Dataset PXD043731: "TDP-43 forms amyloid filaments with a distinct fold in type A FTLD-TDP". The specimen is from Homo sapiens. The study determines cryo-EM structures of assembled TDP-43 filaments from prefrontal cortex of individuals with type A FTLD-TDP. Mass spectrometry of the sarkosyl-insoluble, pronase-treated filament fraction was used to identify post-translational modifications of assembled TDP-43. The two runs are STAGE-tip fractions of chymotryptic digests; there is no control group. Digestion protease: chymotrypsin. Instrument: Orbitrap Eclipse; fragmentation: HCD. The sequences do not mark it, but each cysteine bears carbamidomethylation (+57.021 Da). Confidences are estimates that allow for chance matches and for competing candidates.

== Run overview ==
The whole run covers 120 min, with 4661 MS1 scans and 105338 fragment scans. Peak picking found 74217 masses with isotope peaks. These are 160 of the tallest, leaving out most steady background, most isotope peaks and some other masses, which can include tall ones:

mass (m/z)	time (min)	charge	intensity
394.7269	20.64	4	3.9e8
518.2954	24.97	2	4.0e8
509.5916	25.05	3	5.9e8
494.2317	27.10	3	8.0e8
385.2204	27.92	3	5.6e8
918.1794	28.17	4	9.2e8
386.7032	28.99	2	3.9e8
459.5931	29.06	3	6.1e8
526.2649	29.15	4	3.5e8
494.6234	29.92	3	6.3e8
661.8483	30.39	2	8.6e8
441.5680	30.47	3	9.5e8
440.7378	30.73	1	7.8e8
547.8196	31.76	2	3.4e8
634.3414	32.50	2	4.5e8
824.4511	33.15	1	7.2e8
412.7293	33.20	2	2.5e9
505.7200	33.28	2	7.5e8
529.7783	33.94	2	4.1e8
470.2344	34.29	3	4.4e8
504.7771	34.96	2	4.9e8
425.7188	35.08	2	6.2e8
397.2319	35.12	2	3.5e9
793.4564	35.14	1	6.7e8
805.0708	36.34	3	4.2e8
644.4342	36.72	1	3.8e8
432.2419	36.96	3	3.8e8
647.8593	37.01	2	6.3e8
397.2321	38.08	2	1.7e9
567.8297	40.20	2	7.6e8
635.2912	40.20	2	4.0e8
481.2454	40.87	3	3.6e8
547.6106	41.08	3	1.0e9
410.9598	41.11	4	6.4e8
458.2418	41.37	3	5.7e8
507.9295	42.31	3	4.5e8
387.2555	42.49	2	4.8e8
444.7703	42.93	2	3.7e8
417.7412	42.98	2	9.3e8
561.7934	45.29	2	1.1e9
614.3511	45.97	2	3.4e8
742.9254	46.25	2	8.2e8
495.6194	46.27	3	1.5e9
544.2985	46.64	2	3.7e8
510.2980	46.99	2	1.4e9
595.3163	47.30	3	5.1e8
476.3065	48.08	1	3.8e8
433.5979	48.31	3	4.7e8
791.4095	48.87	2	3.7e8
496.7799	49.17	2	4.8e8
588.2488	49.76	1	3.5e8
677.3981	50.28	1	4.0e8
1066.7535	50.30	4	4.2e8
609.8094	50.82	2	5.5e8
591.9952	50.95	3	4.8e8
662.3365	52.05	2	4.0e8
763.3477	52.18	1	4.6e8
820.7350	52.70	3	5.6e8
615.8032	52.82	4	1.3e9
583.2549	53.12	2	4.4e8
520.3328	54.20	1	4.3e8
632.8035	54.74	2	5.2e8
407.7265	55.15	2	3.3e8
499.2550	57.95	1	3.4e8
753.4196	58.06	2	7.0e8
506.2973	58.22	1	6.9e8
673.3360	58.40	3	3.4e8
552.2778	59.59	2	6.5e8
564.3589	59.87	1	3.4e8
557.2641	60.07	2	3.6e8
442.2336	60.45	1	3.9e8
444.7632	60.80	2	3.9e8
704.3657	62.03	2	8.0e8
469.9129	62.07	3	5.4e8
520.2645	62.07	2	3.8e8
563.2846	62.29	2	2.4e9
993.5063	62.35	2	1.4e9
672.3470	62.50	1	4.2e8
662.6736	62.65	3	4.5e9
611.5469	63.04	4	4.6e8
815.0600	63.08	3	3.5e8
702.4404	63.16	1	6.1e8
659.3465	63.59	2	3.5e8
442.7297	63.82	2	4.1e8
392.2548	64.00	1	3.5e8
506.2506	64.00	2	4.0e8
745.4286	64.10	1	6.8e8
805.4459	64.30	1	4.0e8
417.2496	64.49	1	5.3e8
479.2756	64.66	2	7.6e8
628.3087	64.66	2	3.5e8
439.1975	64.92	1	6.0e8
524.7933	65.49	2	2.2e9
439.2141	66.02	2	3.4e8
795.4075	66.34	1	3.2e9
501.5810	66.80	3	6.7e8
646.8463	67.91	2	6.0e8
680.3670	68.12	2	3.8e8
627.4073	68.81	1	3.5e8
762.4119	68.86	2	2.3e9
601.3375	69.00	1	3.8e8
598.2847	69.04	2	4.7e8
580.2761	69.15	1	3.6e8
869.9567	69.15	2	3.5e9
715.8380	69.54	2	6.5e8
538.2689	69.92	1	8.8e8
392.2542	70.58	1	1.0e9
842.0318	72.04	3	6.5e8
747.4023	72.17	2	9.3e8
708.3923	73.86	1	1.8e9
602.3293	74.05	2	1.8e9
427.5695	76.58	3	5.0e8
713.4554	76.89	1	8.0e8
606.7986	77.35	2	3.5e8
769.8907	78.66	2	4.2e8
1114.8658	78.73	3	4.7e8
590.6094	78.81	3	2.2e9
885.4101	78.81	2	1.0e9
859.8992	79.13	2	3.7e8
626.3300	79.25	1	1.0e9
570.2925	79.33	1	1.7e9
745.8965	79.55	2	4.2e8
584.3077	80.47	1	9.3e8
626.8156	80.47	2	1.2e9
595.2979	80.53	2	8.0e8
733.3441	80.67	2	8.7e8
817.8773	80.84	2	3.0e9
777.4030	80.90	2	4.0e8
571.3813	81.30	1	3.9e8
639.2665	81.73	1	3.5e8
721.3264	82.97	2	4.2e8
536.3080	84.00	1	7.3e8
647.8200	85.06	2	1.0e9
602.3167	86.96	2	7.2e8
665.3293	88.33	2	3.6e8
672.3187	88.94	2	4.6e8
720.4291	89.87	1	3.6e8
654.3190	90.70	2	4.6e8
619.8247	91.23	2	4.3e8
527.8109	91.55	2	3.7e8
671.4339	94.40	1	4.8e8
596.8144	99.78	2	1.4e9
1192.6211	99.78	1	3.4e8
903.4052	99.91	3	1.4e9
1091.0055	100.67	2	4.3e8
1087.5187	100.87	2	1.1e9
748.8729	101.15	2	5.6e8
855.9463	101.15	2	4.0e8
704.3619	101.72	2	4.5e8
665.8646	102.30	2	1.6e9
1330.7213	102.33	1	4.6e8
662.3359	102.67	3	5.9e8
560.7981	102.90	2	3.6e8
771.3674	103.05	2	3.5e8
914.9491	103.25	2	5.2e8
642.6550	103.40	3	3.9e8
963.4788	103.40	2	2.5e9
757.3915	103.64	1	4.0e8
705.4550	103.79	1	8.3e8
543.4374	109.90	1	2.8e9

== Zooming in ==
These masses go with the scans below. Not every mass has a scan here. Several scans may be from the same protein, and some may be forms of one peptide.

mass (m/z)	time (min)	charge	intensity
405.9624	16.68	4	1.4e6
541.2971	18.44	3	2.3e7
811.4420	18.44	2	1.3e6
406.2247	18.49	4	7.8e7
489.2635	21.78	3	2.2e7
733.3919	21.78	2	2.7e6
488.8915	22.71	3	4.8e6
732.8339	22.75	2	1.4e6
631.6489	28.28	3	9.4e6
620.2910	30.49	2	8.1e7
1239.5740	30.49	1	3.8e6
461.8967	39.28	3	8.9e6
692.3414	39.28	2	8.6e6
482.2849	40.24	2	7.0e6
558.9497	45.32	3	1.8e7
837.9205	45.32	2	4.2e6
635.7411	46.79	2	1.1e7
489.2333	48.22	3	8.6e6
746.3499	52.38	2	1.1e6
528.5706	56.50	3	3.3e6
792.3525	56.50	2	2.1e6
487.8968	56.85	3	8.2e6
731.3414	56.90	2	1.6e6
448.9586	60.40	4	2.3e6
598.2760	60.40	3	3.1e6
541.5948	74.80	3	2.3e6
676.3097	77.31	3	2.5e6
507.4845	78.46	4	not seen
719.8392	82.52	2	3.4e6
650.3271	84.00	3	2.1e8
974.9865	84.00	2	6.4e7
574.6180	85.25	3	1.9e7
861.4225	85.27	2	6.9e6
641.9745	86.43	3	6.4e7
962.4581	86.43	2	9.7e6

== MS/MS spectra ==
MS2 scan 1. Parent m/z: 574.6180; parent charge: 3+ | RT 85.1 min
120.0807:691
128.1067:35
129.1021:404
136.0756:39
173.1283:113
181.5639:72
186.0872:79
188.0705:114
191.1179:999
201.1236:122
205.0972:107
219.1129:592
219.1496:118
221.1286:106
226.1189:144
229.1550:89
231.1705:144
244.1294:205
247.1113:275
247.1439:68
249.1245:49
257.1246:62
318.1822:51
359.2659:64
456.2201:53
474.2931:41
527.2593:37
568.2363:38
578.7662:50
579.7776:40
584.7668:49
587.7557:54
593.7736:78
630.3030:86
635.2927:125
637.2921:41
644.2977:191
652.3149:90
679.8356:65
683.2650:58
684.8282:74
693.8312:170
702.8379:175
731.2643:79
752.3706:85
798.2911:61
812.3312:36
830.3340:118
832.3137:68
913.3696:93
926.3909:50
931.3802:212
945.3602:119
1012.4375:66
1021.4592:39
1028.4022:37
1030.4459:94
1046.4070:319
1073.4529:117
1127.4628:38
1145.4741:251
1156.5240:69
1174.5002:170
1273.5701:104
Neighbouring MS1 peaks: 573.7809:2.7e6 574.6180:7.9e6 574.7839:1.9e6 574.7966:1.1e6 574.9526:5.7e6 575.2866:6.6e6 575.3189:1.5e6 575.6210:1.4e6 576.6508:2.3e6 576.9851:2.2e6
Marked peaks: {"y2": 231.1705, "y3": 359.2659, "y4": 474.2931, "y11++": 652.3149, "y12++": 702.8379, "y13++": 752.3706, "b2": 219.1129, "b3": 318.1822, "y12-H2O++": 693.8312, "a2": 191.1179, "F immonium": 120.0807}
Putative peptide: AFVTFDDHDTVDKIV (prob. 99%)
Protein: Heterogeneous nuclear ribonucleoprotein A3 (HNRNPA3, P51991)

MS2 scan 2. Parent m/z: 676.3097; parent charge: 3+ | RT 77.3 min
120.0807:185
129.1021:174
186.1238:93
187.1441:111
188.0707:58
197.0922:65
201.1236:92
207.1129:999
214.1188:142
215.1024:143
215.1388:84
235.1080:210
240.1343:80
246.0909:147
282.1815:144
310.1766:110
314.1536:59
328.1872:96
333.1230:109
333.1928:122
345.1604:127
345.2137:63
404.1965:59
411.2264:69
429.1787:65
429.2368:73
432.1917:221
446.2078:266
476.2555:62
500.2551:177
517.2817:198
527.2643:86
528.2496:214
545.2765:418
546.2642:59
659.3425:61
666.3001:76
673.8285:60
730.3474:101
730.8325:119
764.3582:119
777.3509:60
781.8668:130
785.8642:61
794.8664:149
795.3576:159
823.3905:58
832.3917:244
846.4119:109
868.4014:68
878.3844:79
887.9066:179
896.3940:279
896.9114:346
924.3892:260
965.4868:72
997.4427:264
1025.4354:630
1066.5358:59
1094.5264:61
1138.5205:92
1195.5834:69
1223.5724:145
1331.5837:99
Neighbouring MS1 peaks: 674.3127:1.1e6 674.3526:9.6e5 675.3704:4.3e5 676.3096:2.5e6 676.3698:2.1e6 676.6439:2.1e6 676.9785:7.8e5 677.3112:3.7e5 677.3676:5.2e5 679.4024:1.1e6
Marked peaks: {"y2": 333.1928, "y10++": 673.8285, "y12++": 781.8668, "y13++": 832.3917, "y14++": 896.9114, "b2": 235.1080, "y13-H2O++": 823.3905, "y14-H2O++": 887.9066, "a2": 207.1129, "F immonium": 120.0807}
Putative peptide: SFETTDDSLREHFEKW (prob. 90%)
Protein: Heterogeneous nuclear ribonucleoprotein A3 (HNRNPA3, P51991)

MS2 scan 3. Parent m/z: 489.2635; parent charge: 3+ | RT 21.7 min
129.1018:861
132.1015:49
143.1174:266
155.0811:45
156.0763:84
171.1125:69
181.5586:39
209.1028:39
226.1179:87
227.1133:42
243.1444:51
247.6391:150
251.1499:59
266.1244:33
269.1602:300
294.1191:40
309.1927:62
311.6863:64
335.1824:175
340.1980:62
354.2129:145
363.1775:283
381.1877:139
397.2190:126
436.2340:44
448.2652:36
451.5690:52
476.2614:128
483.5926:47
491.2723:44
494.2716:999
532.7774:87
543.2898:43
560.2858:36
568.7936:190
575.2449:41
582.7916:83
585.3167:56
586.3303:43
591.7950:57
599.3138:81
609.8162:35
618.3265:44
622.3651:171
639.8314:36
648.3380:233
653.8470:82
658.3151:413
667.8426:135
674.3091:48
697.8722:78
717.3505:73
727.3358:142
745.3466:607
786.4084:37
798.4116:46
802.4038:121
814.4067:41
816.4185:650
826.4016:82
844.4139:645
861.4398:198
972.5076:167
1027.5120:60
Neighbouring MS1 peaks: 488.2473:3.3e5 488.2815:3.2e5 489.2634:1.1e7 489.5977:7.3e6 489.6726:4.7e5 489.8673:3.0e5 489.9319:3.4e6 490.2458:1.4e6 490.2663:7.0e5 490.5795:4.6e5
Marked peaks: {"y1": 132.1015, "y2": 269.1602, "y3": 340.1980, "y4": 397.2190, "y5": 494.2716, "y5++": 247.6391, "y6": 622.3651, "y6++": 311.6863, "y12++": 648.3380, "y13++": 697.8722, "b2": 171.1125, "b5": 543.2898, "b6": 658.3151, "b7": 745.3466, "b8": 844.4139, "b9": 972.5076, "b12++": 599.3138, "b13++": 667.8426, "y2-H2O": 251.1499, "b7-H2O": 727.3358, "b8-H2O": 826.4016, "a2": 143.1174, "a7": 717.3505, "a8": 816.4185, "internal PG": 155.0811, "internal AH": 209.1028, "internal PGA": 226.1179, "internal GAH": 266.1244, "internal KPGA": 354.2129, "internal PGAH": 363.1775}
Putative peptide: AVSREDSVKPGAHL (prob. 99%)
Protein: Heterogeneous nuclear ribonucleoprotein A3 (HNRNPA3, P51991)

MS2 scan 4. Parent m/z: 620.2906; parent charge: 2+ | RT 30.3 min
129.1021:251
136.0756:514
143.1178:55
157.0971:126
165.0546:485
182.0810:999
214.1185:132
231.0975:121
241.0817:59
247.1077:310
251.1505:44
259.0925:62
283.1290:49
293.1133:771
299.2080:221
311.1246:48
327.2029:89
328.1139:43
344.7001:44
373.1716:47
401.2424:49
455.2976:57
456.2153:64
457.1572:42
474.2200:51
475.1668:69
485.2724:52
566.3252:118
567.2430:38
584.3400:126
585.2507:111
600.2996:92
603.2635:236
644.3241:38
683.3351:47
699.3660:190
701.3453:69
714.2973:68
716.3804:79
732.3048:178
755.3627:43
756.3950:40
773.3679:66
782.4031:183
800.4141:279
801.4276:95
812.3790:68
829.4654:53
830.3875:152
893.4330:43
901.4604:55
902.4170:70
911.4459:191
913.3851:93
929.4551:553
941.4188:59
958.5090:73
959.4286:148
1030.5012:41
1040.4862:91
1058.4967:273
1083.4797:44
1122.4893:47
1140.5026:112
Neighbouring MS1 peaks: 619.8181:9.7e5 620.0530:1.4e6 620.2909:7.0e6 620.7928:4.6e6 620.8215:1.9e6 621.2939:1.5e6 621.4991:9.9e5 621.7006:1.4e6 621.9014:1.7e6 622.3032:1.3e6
Marked peaks: {"y1": 182.0810, "y2": 311.1246, "y7": 913.3851, "y9": 1083.4797, "y10": 1140.5026, "b2": 157.0971, "b3": 214.1185, "b4": 327.2029, "b5": 455.2976, "b6": 584.3400, "b7": 699.3660, "b8": 800.4141, "b9": 929.4551, "b10": 1058.4967, "y2-H2O": 293.1133, "y10-H2O": 1122.4893, "b6-H2O": 566.3252, "b8-H2O": 782.4031, "b9-H2O": 911.4459, "b10-H2O": 1040.4862, "a2": 129.1021, "a4": 299.2080, "a9": 901.4604, "a10": 1030.5012, "internal TE": 231.0975, "internal EE-H2O": 241.0817, "internal EE": 259.0925, "internal KED": 373.1716, "internal KEDT": 474.2200, "internal EDTE": 475.1668, "Y immonium": 136.0756}
Putative peptide: VGGIKEDTEEY (prob. 99%)
Protein: Heterogeneous nuclear ribonucleoprotein A3 (HNRNPA3, P51991)

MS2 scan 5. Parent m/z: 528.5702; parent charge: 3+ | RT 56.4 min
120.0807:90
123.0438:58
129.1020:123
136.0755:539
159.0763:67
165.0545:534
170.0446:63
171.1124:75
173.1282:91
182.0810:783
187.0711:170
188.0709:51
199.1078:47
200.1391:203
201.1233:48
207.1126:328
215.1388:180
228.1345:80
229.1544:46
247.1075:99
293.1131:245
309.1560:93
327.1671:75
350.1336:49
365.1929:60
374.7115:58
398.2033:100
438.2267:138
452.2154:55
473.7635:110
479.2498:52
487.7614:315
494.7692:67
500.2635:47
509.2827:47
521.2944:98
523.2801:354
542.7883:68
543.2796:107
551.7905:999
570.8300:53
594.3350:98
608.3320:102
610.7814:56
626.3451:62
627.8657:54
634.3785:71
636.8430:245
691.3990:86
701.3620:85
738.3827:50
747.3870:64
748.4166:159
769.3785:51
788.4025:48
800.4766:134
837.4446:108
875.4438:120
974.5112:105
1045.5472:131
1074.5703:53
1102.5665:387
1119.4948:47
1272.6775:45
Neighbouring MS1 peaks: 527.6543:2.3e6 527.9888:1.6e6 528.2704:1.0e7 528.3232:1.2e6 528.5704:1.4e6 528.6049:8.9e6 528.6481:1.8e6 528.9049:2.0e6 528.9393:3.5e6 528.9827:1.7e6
Marked peaks: {"y5": 701.3620, "y6": 788.4025, "y7++": 452.2154, "y9": 1119.4948, "y10++": 610.7814, "a2": 207.1126, "F immonium": 120.0807}
Putative peptide: SFETTDDSLREHF (prob. 90%)
Protein: Heterogeneous nuclear ribonucleoprotein A3 (HNRNPA3, P51991)

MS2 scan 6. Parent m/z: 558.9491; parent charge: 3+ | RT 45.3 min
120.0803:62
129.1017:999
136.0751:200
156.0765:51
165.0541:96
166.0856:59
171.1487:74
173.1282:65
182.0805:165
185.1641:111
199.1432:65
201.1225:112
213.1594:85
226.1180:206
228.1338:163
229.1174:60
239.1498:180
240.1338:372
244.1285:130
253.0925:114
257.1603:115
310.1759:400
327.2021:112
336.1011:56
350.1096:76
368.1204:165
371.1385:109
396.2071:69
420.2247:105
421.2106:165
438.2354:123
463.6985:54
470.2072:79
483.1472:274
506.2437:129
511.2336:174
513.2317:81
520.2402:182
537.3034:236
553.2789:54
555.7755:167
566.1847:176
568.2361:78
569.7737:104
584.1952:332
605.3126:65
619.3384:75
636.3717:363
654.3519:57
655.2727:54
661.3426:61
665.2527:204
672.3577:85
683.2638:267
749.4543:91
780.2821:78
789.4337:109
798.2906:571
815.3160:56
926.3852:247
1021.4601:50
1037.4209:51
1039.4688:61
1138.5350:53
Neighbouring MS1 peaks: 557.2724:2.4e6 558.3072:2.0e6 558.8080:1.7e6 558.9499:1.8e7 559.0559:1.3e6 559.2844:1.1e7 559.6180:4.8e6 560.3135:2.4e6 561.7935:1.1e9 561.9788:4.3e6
Marked peaks: {"y1": 182.0805, "y2": 310.1759, "y3": 438.2354, "y4": 537.3034, "y5": 636.3717, "y6": 749.4543, "b3": 368.1204, "b4": 483.1472, "b5": 584.1952, "b6": 683.2638, "b7": 798.2906, "b8": 926.3852, "b8++": 463.6985, "b9": 1039.4688, "b9++": 520.2402, "b10": 1138.5350, "b10++": 569.7737, "y3-H2O": 420.2247, "y3-NH3": 421.2106, "b3-H2O": 350.1096, "b5-H2O": 566.1847, "b6-H2O": 665.2527, "b7-H2O": 780.2821, "b9-H2O": 1021.4601, "b9-H2O++": 511.2336, "a6": 655.2727, "prec-NH3+++": 553.2789, "internal VV-CO": 171.1487, "internal TV-CO": 173.1282, "internal IV-CO": 185.1641, "internal VV": 199.1432, "internal TV": 201.1225, "internal IV": 213.1594, "internal VQ": 228.1338, "internal DK": 244.1285, "internal DH": 253.0925, "internal QK": 257.1603, "internal VVQ": 327.2021, "Y immonium": 136.0751}
Putative peptide: DDHDTVDKIVVQKY (prob. 99%)
Protein: Heterogeneous nuclear ribonucleoprotein A3 (HNRNPA3, P51991)

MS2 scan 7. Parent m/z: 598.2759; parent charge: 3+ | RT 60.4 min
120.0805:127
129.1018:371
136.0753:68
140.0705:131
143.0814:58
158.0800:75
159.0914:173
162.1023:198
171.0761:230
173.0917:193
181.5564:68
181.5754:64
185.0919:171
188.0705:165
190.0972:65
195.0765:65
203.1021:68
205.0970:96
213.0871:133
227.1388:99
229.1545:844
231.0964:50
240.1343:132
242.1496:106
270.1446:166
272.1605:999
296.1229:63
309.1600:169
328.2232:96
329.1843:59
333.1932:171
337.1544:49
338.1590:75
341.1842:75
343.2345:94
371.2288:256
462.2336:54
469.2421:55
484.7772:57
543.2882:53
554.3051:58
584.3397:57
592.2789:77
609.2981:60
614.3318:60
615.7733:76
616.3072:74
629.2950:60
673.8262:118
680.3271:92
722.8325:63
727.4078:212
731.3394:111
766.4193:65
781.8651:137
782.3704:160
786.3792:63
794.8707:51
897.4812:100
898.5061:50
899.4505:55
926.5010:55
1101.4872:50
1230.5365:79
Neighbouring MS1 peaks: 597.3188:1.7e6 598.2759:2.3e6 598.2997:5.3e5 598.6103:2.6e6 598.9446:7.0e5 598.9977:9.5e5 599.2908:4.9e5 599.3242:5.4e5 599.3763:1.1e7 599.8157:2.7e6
Compared with scan 2, this peptide measures about 234.10 Da lighter. Shared peaks include that scan's y2, y10++ and y12++.
Marked peaks: {"y1": 205.0970, "y2": 333.1932, "y3": 462.2336, "y4": 609.2981, "y9++": 616.3072, "y10++": 673.8262, "y11++": 731.3394, "y12++": 781.8651, "b2": 231.0964, "b13++": 794.8707, "y11-NH3++": 722.8325, "b2-H2O": 213.0871, "a2": 203.1021, "prec-H2O+++": 592.2789, "F immonium": 120.0805, "W immonium": 159.0914, "y12++ isotope": 782.3704}
Putative peptide: ETTDDSLREHFEKW (prob. 99%)
Protein: Heterogeneous nuclear ribonucleoprotein A3 (HNRNPA3, P51991)

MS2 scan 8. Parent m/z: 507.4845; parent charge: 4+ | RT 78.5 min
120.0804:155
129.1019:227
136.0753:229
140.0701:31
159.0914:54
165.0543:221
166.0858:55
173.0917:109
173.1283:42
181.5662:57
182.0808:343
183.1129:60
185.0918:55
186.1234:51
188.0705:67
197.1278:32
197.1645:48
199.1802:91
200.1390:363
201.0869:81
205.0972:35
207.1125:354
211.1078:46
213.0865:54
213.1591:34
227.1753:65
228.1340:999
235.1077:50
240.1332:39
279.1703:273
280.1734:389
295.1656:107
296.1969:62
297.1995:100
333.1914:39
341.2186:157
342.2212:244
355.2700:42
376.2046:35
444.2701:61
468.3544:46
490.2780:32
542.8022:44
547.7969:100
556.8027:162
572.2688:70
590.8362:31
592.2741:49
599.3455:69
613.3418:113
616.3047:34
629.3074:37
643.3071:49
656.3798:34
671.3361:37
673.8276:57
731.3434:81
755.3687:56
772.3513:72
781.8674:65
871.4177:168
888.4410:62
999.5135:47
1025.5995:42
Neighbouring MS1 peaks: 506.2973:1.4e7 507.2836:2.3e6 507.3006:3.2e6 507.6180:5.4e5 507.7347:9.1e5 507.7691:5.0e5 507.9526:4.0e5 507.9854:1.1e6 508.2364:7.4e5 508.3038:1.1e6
The same neutral mass as scan 2, at another charge. The peaks in common include that scan's b2, y2, y10++ and y12++.
Marked peaks: {"y1": 205.0972, "y2": 333.1914, "y10++": 673.8276, "y11++": 731.3434, "y12++": 781.8674, "b2": 235.1077, "y4-NH3": 592.2741, "a2": 207.1125, "F immonium": 120.0804, "W immonium": 159.0914}
Putative peptide: SFETTDDSLREHFEKW (prob. 90%)
Protein: Heterogeneous nuclear ribonucleoprotein A3 (HNRNPA3, P51991)

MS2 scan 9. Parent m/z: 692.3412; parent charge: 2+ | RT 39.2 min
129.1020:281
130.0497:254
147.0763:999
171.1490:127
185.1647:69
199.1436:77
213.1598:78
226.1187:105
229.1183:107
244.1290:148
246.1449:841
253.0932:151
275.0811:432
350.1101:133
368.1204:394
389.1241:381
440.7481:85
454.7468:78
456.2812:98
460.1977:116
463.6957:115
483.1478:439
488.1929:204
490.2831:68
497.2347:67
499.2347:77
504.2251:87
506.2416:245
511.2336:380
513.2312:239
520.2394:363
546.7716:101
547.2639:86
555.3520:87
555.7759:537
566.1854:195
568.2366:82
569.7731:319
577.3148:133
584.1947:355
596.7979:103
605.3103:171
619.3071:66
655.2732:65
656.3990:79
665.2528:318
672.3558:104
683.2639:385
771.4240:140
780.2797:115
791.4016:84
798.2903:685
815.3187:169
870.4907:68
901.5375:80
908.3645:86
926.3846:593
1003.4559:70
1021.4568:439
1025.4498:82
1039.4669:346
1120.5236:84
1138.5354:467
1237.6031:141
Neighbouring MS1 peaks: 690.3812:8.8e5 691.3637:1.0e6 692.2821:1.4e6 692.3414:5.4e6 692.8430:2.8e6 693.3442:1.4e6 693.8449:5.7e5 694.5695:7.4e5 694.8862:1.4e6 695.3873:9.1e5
Relative to scan 6, the neutral mass is about 291.16 Da lighter. Recurring here: that scan's b6, b7, b8, b8++, b9, b9++, b10 and b10++. Moved by the same mass: that scan's y3 to 147.0763 (y1 here), y4 to 246.1449 (y2 here).
Marked peaks: {"y1": 147.0763, "y2": 246.1449, "y8": 901.5375, "y10++": 577.3148, "b3": 368.1204, "b4": 483.1478, "b5": 584.1947, "b6": 683.2639, "b7": 798.2903, "b8": 926.3846, "b8++": 463.6957, "b9": 1039.4669, "b9++": 520.2394, "b10": 1138.5354, "b10++": 569.7731, "b11": 1237.6031, "b11++": 619.3071, "y1-NH3": 130.0497, "y2-NH3": 229.1183, "b3-H2O": 350.1101, "b5-H2O": 566.1854, "b6-H2O": 665.2528, "b7-H2O": 780.2797, "b9-H2O": 1021.4568, "b9-H2O++": 511.2336, "b10-H2O": 1120.5236, "a6": 655.2732, "internal VV-CO": 171.1490, "internal IV-CO": 185.1647, "internal VV": 199.1436, "internal IV": 213.1598, "internal DK": 244.1290, "internal DH": 253.0932, "internal VDKI": 456.2812}
Putative peptide: DDHDTVDKIVVQ (prob. 99%)
Protein: Heterogeneous nuclear ribonucleoprotein A3 (HNRNPA3, P51991)

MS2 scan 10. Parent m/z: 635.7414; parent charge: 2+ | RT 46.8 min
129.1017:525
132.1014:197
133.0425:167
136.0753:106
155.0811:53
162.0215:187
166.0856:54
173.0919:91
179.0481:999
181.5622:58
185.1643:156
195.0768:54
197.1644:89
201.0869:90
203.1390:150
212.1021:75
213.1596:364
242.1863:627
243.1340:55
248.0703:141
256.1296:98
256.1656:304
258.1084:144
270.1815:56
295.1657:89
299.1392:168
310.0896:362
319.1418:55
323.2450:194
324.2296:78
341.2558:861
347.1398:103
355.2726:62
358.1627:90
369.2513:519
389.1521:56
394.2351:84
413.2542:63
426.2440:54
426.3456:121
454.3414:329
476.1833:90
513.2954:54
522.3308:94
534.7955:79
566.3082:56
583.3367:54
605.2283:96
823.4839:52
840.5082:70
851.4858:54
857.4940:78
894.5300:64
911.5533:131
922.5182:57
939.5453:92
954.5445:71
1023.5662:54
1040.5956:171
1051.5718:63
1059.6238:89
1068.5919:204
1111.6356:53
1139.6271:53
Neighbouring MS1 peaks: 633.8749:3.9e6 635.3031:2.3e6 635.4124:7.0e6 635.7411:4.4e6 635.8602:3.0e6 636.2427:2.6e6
Marked peaks: {"y1": 179.0481, "y2": 310.0896, "b2": 248.0703, "b3": 347.1398, "b4": 476.1833, "b5": 605.2283, "a3": 319.1418, "C(cam) immonium": 133.0425}
Putative peptide: SCVEEVDAAMC (prob. 99%)
Protein: Heterogeneous nuclear ribonucleoprotein A3 (HNRNPA3, P51991)

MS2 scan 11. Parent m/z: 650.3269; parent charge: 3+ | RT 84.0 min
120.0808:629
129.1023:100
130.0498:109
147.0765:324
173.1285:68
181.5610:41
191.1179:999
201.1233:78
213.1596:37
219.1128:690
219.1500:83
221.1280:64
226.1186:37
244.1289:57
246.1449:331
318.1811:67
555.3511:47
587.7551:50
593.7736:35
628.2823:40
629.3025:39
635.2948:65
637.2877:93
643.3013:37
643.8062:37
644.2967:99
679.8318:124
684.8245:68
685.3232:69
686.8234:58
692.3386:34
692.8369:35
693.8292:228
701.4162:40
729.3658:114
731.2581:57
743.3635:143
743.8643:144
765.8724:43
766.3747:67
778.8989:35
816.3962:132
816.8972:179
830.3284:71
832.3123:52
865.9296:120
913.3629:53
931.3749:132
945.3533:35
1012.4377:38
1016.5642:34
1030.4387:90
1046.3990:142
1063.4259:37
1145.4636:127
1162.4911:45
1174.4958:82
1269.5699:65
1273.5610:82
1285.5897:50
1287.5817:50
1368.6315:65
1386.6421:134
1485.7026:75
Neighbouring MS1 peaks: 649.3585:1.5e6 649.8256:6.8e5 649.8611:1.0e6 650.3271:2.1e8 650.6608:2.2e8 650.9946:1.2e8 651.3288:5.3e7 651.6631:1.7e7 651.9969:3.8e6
Relative to scan 1, this peptide measures about 227.13 Da heavier. Recurring here: scan 1's b2 and b3. Shifted by that mass, divided by the ion's charge: scan 1's y4 to 701.4162 (y6 here), y11++ to 765.8724 (y13++ here), y12++ to 816.3962 (y14++ here), y13++ to 865.9296 (y15++ here).
Marked peaks: {"y1": 147.0765, "y2": 246.1449, "y6": 701.4162, "y9": 1016.5642, "y12++": 692.3386, "y13++": 765.8724, "y14++": 816.3962, "y15++": 865.9296, "b2": 219.1128, "b3": 318.1811, "y1-NH3": 130.0498, "b9-H2O": 1030.4387, "a2": 191.1179, "internal VT-CO": 173.1285, "internal VT": 201.1233, "internal IV": 213.1596, "internal DK": 244.1289, "F immonium": 120.0808, "y12++ isotope": 692.8369, "y13++ isotope": 766.3747, "y14++ isotope": 816.8972}
Putative peptide: AFVTFDDHDTVDKIVVQ (prob. 99%)
Protein: Heterogeneous nuclear ribonucleoprotein A3 (HNRNPA3, P51991)

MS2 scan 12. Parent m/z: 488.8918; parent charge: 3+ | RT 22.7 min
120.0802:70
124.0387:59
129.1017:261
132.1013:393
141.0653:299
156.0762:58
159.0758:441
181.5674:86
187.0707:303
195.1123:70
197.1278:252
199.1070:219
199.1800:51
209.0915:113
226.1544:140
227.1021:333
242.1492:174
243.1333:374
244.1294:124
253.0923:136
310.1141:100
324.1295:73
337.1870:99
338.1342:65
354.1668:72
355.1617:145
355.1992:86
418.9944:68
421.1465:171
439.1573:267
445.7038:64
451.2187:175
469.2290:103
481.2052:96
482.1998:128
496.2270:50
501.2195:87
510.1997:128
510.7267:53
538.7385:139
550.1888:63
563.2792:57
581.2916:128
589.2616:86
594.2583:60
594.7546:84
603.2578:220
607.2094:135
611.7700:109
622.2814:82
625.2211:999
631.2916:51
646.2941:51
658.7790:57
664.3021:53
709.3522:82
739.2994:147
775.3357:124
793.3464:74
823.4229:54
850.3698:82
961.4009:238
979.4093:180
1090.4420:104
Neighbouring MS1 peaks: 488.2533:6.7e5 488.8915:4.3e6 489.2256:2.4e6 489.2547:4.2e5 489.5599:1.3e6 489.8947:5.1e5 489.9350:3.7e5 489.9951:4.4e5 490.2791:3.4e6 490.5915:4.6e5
Marked peaks: {"y1": 132.1013, "b2": 187.0707, "b5": 510.1997, "b6": 625.2211, "b8": 850.3698, "b9": 979.4093, "b10++": 538.7385, "b11++": 603.2578, "y2-H2O": 242.1492, "y2-NH3": 243.1333, "y4-NH3": 469.2290, "y7-NH3": 823.4229, "y11-NH3++": 631.2916, "b6-H2O": 607.2094, "b9-H2O": 961.4009, "b9-H2O++": 481.2052, "b11-H2O++": 594.2583, "b11-NH3++": 594.7546, "b12-NH3++": 658.7790, "a2": 159.0758, "a5": 482.1998, "internal EP-CO": 199.1070, "internal EP-H2O": 209.0915, "internal PK": 226.1544, "internal EP": 227.1021, "internal HD": 253.0923, "internal GHD": 310.1141, "internal EGH": 324.1295, "internal PKE-H2O": 337.1870, "internal PEQ": 355.1617, "internal PKE": 355.1992, "internal EGHD": 439.1573, "internal PKEPE": 581.2916, "internal PKEPEQ": 709.3522}
Putative peptide: GEEGHDPKEPEQL (prob. 99%)
Protein: Heterogeneous nuclear ribonucleoprotein A3 (HNRNPA3, P51991)

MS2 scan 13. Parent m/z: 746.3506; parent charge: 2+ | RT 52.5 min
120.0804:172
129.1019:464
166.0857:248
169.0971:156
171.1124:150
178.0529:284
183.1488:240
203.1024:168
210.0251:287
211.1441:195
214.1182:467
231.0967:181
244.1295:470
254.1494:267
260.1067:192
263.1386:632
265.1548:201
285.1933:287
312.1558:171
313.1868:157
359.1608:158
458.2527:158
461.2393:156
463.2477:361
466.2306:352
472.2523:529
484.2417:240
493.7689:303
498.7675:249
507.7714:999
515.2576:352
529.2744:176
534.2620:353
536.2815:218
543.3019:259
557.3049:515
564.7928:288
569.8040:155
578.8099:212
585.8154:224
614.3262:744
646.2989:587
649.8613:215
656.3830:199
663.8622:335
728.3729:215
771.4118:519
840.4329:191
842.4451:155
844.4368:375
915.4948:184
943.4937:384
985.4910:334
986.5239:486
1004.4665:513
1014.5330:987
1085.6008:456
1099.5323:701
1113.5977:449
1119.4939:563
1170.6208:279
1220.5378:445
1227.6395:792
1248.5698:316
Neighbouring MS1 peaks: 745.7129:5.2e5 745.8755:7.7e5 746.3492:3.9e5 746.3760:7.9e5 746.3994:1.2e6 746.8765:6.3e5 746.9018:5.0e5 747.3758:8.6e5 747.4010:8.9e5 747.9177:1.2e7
Marked peaks: {"y2": 244.1295, "y3": 359.1608, "y4": 515.2576, "y5": 646.2989, "y7": 844.4368, "y8": 1004.4665, "y9": 1119.4939, "y10": 1220.5378, "b11": 1248.5698, "b3-H2O": 254.1494}
Putative peptide: GTLTDCVVMRDPQ (prob. 99%)
Protein: Heterogeneous nuclear ribonucleoprotein A3 (HNRNPA3, P51991)

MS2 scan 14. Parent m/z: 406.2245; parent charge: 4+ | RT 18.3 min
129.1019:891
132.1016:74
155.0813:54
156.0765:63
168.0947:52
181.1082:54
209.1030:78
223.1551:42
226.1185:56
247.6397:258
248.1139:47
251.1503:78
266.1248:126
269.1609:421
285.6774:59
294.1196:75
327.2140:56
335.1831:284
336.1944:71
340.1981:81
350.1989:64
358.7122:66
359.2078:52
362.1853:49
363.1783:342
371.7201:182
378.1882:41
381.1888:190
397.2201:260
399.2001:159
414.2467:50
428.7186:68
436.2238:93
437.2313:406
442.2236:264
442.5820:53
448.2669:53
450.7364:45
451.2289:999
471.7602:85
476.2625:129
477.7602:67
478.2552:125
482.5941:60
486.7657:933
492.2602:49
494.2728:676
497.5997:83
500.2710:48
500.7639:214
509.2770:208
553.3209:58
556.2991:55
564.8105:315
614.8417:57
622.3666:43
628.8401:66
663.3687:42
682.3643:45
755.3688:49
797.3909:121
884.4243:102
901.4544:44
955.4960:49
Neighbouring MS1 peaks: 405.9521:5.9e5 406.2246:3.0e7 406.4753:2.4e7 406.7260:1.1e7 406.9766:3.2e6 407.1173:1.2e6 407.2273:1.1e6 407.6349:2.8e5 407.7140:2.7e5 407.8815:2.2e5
Compared with scan 3, this peptide measures about 156.10 Da heavier. Shared peaks include scan 3's y1, y2, y3, y4, y5, y5++ and y6. Moved by the same mass: that scan's b2 to 327.2140 (b3 here), b7 to 901.4544 (b8 here).
Marked peaks: {"y1": 132.1016, "y2": 269.1609, "y3": 340.1981, "y4": 397.2201, "y5": 494.2728, "y5++": 247.6397, "y6": 622.3666, "b3": 327.2140, "b4": 414.2467, "b5++": 285.6774, "b6++": 350.1989, "b8": 901.4544, "b8++": 451.2289, "b9++": 500.7639, "b10++": 564.8105, "b14+++": 497.5997, "y2-H2O": 251.1503, "b5-NH3": 553.3209, "b6-NH3": 682.3643, "b7-NH3": 797.3909, "b7-NH3++": 399.2001, "b8-NH3": 884.4243, "b8-H2O++": 442.2236, "b10-NH3++": 556.2991, "internal PG": 155.0813, "internal AH-CO": 181.1082, "internal AH": 209.1030, "internal PGA": 226.1185, "internal GAH": 266.1248, "internal PGAH": 363.1783}
Putative peptide: RAVSREDSVKPGAHL (prob. 99%)
Protein: Heterogeneous nuclear ribonucleoprotein A3 (HNRNPA3, P51991)

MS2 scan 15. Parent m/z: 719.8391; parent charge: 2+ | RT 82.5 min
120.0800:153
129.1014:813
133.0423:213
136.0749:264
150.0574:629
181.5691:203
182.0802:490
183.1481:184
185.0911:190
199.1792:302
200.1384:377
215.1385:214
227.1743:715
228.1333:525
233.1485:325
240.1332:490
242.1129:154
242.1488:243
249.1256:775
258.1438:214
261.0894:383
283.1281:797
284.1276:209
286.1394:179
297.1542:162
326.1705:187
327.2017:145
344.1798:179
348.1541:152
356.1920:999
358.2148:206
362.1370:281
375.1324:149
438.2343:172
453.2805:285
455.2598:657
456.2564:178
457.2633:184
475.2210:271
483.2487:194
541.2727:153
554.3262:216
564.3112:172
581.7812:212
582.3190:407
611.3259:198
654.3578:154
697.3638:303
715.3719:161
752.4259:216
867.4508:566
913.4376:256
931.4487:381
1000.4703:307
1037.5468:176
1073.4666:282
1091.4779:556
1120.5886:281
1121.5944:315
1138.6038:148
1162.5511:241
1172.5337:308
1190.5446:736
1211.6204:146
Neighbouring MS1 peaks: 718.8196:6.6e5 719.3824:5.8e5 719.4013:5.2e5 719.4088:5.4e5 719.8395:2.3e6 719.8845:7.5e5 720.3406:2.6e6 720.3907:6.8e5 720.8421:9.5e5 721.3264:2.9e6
Marked peaks: {"y1": 150.0574, "y2": 249.1256, "b2": 258.1438, "b6": 715.3719, "b8": 931.4487, "b9": 1091.4779, "b10": 1190.5446, "b2-H2O": 240.1332, "b6-H2O": 697.3638, "b8-H2O": 913.4376, "b9-H2O": 1073.4666, "b10-H2O": 1172.5337, "a10": 1162.5511, "internal DCV": 375.1324, "C(cam) immonium": 133.0423}
Putative peptide: EKWGTLTDCVVM (prob. 99%)
Protein: Heterogeneous nuclear ribonucleoprotein A3 (HNRNPA3, P51991)

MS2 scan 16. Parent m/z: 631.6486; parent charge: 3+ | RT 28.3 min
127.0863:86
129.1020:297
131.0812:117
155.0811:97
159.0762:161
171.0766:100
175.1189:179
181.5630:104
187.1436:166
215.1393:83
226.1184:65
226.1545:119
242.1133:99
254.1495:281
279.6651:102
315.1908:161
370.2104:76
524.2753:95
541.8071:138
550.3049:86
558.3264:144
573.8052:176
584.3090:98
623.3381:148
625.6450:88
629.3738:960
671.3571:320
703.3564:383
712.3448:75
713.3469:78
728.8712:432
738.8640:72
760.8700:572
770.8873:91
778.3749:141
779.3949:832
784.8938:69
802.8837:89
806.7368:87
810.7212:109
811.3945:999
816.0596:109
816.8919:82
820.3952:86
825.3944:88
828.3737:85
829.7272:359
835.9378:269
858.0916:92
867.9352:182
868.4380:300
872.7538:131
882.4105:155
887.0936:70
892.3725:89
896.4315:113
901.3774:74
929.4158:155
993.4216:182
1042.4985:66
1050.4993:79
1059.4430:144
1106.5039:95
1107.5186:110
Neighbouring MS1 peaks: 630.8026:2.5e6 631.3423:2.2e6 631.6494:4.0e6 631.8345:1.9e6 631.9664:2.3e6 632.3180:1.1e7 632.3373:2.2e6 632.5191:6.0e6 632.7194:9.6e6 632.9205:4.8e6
Marked peaks: {"y1": 175.1189, "y5": 629.3738, "y5++": 315.1908, "y8++": 524.2753, "y9++": 573.8052, "y10++": 623.3381, "y11++": 703.3564, "y12++": 760.8700, "y13++": 811.3945, "y14++": 867.9352, "b2": 159.0762, "y9-CH4SO++": 541.8071, "y11-CH4SO++": 671.3571, "y12-CH4SO++": 728.8712, "y13-CH4SO++": 779.3949, "y13-NH3++": 802.8837, "y14-CH4SO++": 835.9378, "b3-H2O": 254.1495, "a2": 131.0812, "prec-H2O+++": 625.6450, "internal TL-CO": 187.1436, "internal TL": 215.1393, "internal PQ": 226.1184, "y14++ isotope": 868.4380}
Putative peptide: GTLTDCVVM[Oxidation]RDPQTKR (prob. 99%)
Protein: Heterogeneous nuclear ribonucleoprotein A3 (HNRNPA3, P51991)

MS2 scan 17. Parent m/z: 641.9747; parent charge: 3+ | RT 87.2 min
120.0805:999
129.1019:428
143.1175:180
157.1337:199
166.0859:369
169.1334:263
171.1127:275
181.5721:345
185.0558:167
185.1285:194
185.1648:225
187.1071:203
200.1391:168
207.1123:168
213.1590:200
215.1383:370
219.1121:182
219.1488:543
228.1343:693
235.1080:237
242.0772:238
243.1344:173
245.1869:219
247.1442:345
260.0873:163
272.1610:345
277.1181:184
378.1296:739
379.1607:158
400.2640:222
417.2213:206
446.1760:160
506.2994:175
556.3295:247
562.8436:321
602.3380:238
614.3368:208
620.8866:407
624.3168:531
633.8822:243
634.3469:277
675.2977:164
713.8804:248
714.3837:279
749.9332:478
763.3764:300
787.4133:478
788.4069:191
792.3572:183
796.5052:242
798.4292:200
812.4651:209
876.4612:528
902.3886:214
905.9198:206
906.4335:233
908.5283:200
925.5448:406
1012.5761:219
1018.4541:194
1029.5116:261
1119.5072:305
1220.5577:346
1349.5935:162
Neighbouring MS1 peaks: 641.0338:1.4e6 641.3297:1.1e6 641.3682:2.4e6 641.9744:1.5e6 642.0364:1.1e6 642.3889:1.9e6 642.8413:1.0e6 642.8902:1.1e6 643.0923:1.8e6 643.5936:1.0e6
Marked peaks: {"y1": 166.0859, "y6": 788.4069, "y8": 1018.4541, "y9": 1119.5072, "y10": 1220.5577, "y11": 1349.5935, "y11++": 675.2977, "y13++": 792.3572, "y16++": 905.9198, "b2": 171.1127, "b3": 228.1343, "a2": 143.1175, "a3": 200.1391, "F immonium": 120.0805}
Putative peptide: IGGLSFETTDDSLREHF (prob. 99%)
Protein: Heterogeneous nuclear ribonucleoprotein A3 (HNRNPA3, P51991)

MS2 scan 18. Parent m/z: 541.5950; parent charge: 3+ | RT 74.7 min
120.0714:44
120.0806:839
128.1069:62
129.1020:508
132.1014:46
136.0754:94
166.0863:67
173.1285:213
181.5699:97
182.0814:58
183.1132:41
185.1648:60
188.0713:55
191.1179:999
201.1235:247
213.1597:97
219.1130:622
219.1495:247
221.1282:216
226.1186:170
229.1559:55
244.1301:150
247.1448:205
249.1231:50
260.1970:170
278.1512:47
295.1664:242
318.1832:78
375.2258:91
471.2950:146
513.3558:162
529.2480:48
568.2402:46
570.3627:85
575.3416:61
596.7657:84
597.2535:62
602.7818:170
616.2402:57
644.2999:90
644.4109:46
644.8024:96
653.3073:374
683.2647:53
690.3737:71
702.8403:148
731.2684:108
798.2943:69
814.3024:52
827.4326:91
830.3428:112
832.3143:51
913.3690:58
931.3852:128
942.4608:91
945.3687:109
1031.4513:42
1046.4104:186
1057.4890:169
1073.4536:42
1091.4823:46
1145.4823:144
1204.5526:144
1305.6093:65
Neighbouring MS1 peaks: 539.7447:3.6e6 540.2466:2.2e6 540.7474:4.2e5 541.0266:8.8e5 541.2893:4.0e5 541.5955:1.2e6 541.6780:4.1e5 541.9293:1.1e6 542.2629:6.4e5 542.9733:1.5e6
Relative to scan 1, the neutral mass is about 99.07 Da lighter. Shared peaks include scan 1's b2 and b3. Shifted by that mass, divided by the ion's charge: scan 1's y2 to 132.1014 (y1 here), y3 to 260.1970 (y2 here), y4 to 375.2258 (y3 here), y11++ to 602.7818 (y10++ here), y12++ to 653.3073 (y11++ here).
Marked peaks: {"y1": 132.1014, "y2": 260.1970, "y3": 375.2258, "y5": 575.3416, "y6": 690.3737, "y7": 827.4326, "y8": 942.4608, "y9": 1057.4890, "y9++": 529.2480, "y10": 1204.5526, "y10++": 602.7818, "y11": 1305.6093, "y11++": 653.3073, "y12++": 702.8403, "b2": 219.1130, "b3": 318.1832, "y11-H2O++": 644.2999, "y11-NH3++": 644.8024, "a2": 191.1179, "internal VT-CO": 173.1285, "internal VT-H2O": 183.1132, "internal VT": 201.1235, "internal FV-CO": 219.1495, "internal TF-CO": 221.1282, "internal DK": 244.1301, "internal FV": 247.1448, "internal TF": 249.1231, "F immonium": 120.0806}
Putative peptide: AFVTFDDHDTVDKI (prob. 99%)
Protein: Heterogeneous nuclear ribonucleoprotein A3 (HNRNPA3, P51991)

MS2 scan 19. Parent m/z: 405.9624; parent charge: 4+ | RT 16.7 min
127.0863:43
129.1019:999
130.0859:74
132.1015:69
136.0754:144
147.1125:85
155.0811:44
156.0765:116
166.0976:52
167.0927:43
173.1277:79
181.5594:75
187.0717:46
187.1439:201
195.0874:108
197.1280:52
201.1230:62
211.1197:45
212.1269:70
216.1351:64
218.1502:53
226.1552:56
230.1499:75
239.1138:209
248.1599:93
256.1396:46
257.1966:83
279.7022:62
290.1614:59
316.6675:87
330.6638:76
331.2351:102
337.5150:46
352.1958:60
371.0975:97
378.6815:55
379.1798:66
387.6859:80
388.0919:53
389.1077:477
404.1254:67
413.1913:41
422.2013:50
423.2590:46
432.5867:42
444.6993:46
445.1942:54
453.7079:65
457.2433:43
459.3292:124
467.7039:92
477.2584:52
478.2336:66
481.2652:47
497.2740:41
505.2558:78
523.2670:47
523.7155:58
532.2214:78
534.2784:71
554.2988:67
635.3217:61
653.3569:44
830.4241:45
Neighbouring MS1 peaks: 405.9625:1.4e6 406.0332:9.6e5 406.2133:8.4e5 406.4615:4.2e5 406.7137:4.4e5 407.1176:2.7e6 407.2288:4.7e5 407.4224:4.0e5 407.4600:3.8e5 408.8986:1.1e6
Marked peaks: {"y1": 132.1015, "y3": 331.2351, "y4": 459.3292, "y5++": 279.7022, "y8++": 481.2652, "y11++": 635.3217, "b2": 239.1138, "b3": 352.1958, "b5": 523.2670, "b6++": 330.6638, "b7++": 387.6859, "b8++": 467.7039, "b9++": 532.2214, "b5-H2O": 505.2558, "b7-H2O++": 378.6815, "a2": 211.1197, "internal NCE": 404.1254}
Putative peptide: HTINGHNCEVKKAL (prob. 99%)
Protein: Heterogeneous nuclear ribonucleoprotein A3 (HNRNPA3, P51991)

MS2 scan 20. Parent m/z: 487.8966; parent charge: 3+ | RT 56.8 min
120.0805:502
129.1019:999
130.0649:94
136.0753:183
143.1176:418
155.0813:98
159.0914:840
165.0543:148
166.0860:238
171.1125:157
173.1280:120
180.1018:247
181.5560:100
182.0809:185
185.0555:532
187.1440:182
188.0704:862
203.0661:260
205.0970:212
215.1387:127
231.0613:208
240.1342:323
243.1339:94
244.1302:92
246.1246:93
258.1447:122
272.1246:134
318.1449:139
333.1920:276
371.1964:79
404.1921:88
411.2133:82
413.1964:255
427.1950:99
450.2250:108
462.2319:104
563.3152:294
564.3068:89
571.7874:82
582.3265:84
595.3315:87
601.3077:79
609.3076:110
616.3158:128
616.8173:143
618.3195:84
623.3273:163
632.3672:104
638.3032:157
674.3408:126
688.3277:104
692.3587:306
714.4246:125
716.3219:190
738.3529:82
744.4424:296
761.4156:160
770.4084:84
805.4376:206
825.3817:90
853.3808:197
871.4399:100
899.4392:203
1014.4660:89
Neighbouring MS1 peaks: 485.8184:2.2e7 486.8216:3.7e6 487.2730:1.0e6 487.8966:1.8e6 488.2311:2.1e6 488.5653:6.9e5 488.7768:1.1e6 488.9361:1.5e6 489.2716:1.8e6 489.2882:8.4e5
Compared with scan 7, this peptide measures about 331.14 Da lighter. The peaks in common include scan 7's y1, y2, y3, y4 and y9++.
Marked peaks: {"y1": 205.0970, "y2": 333.1920, "y3": 462.2319, "y4": 609.3076, "y9++": 616.3158, "y9+++": 411.2133, "b2": 231.0613, "b6": 716.3219, "b7": 853.3808, "b7++": 427.1950, "a2": 203.0661, "a6": 688.3277, "a7": 825.3817, "F immonium": 120.0805, "W immonium": 159.0914, "y9++ isotope": 616.8173}
Putative peptide: DDSLREHFEKW (prob. 98%)
Protein: Heterogeneous nuclear ribonucleoprotein A3 (HNRNPA3, P51991)

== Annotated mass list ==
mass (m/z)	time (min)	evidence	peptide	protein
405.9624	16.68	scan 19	HTINGHNCEVKKAL	HNRNPA3
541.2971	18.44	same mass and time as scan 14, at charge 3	RAVSREDSVKPGAHL	HNRNPA3
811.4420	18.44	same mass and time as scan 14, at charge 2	RAVSREDSVKPGAHL	HNRNPA3
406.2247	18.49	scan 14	RAVSREDSVKPGAHL	HNRNPA3
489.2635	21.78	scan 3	AVSREDSVKPGAHL	HNRNPA3
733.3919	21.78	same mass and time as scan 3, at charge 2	AVSREDSVKPGAHL	HNRNPA3
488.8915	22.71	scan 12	GEEGHDPKEPEQL	HNRNPA3
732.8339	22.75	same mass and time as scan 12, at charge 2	GEEGHDPKEPEQL	HNRNPA3
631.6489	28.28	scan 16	GTLTDCVVM[Oxidation]RDPQTKR	HNRNPA3
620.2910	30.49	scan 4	VGGIKEDTEEY	HNRNPA3
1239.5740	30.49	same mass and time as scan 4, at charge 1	VGGIKEDTEEY	HNRNPA3
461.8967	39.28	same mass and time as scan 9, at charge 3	DDHDTVDKIVVQ	HNRNPA3
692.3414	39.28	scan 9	DDHDTVDKIVVQ	HNRNPA3
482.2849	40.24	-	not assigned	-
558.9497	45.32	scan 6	DDHDTVDKIVVQKY	HNRNPA3
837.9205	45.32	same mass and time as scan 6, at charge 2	DDHDTVDKIVVQKY	HNRNPA3
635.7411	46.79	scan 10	SCVEEVDAAMC	HNRNPA3
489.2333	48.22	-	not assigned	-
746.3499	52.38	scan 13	GTLTDCVVMRDPQ	HNRNPA3
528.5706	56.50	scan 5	SFETTDDSLREHF	HNRNPA3
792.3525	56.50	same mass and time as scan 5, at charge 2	SFETTDDSLREHF	HNRNPA3
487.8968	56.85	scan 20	DDSLREHFEKW	HNRNPA3
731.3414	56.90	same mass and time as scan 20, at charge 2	DDSLREHFEKW	HNRNPA3
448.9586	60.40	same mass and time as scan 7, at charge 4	ETTDDSLREHFEKW	HNRNPA3
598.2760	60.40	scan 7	ETTDDSLREHFEKW	HNRNPA3
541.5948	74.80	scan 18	AFVTFDDHDTVDKI	HNRNPA3
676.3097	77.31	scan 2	SFETTDDSLREHFEKW	HNRNPA3
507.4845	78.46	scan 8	SFETTDDSLREHFEKW	HNRNPA3
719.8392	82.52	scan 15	EKWGTLTDCVVM	HNRNPA3
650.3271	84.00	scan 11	AFVTFDDHDTVDKIVVQ	HNRNPA3
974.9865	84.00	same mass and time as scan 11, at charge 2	AFVTFDDHDTVDKIVVQ	HNRNPA3
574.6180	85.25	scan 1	AFVTFDDHDTVDKIV	HNRNPA3
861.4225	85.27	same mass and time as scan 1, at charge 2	AFVTFDDHDTVDKIV	HNRNPA3
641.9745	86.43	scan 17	IGGLSFETTDDSLREHF	HNRNPA3
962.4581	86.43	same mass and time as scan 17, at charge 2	IGGLSFETTDDSLREHF	HNRNPA3

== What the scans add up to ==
- Scans 1, 2, 3, 4, 5, 6, 7, 8, 9, 10, 11, 12, 13, 14, 15, 16, 17, 18, 19 and 20: 19 peptides of Heterogeneous nuclear ribonucleoprotein A3 (HNRNPA3, P51991). These scans cover residues 22-34, 39-74, 84-94, 109-123, 130-140 and 170-202 of its 378 residues.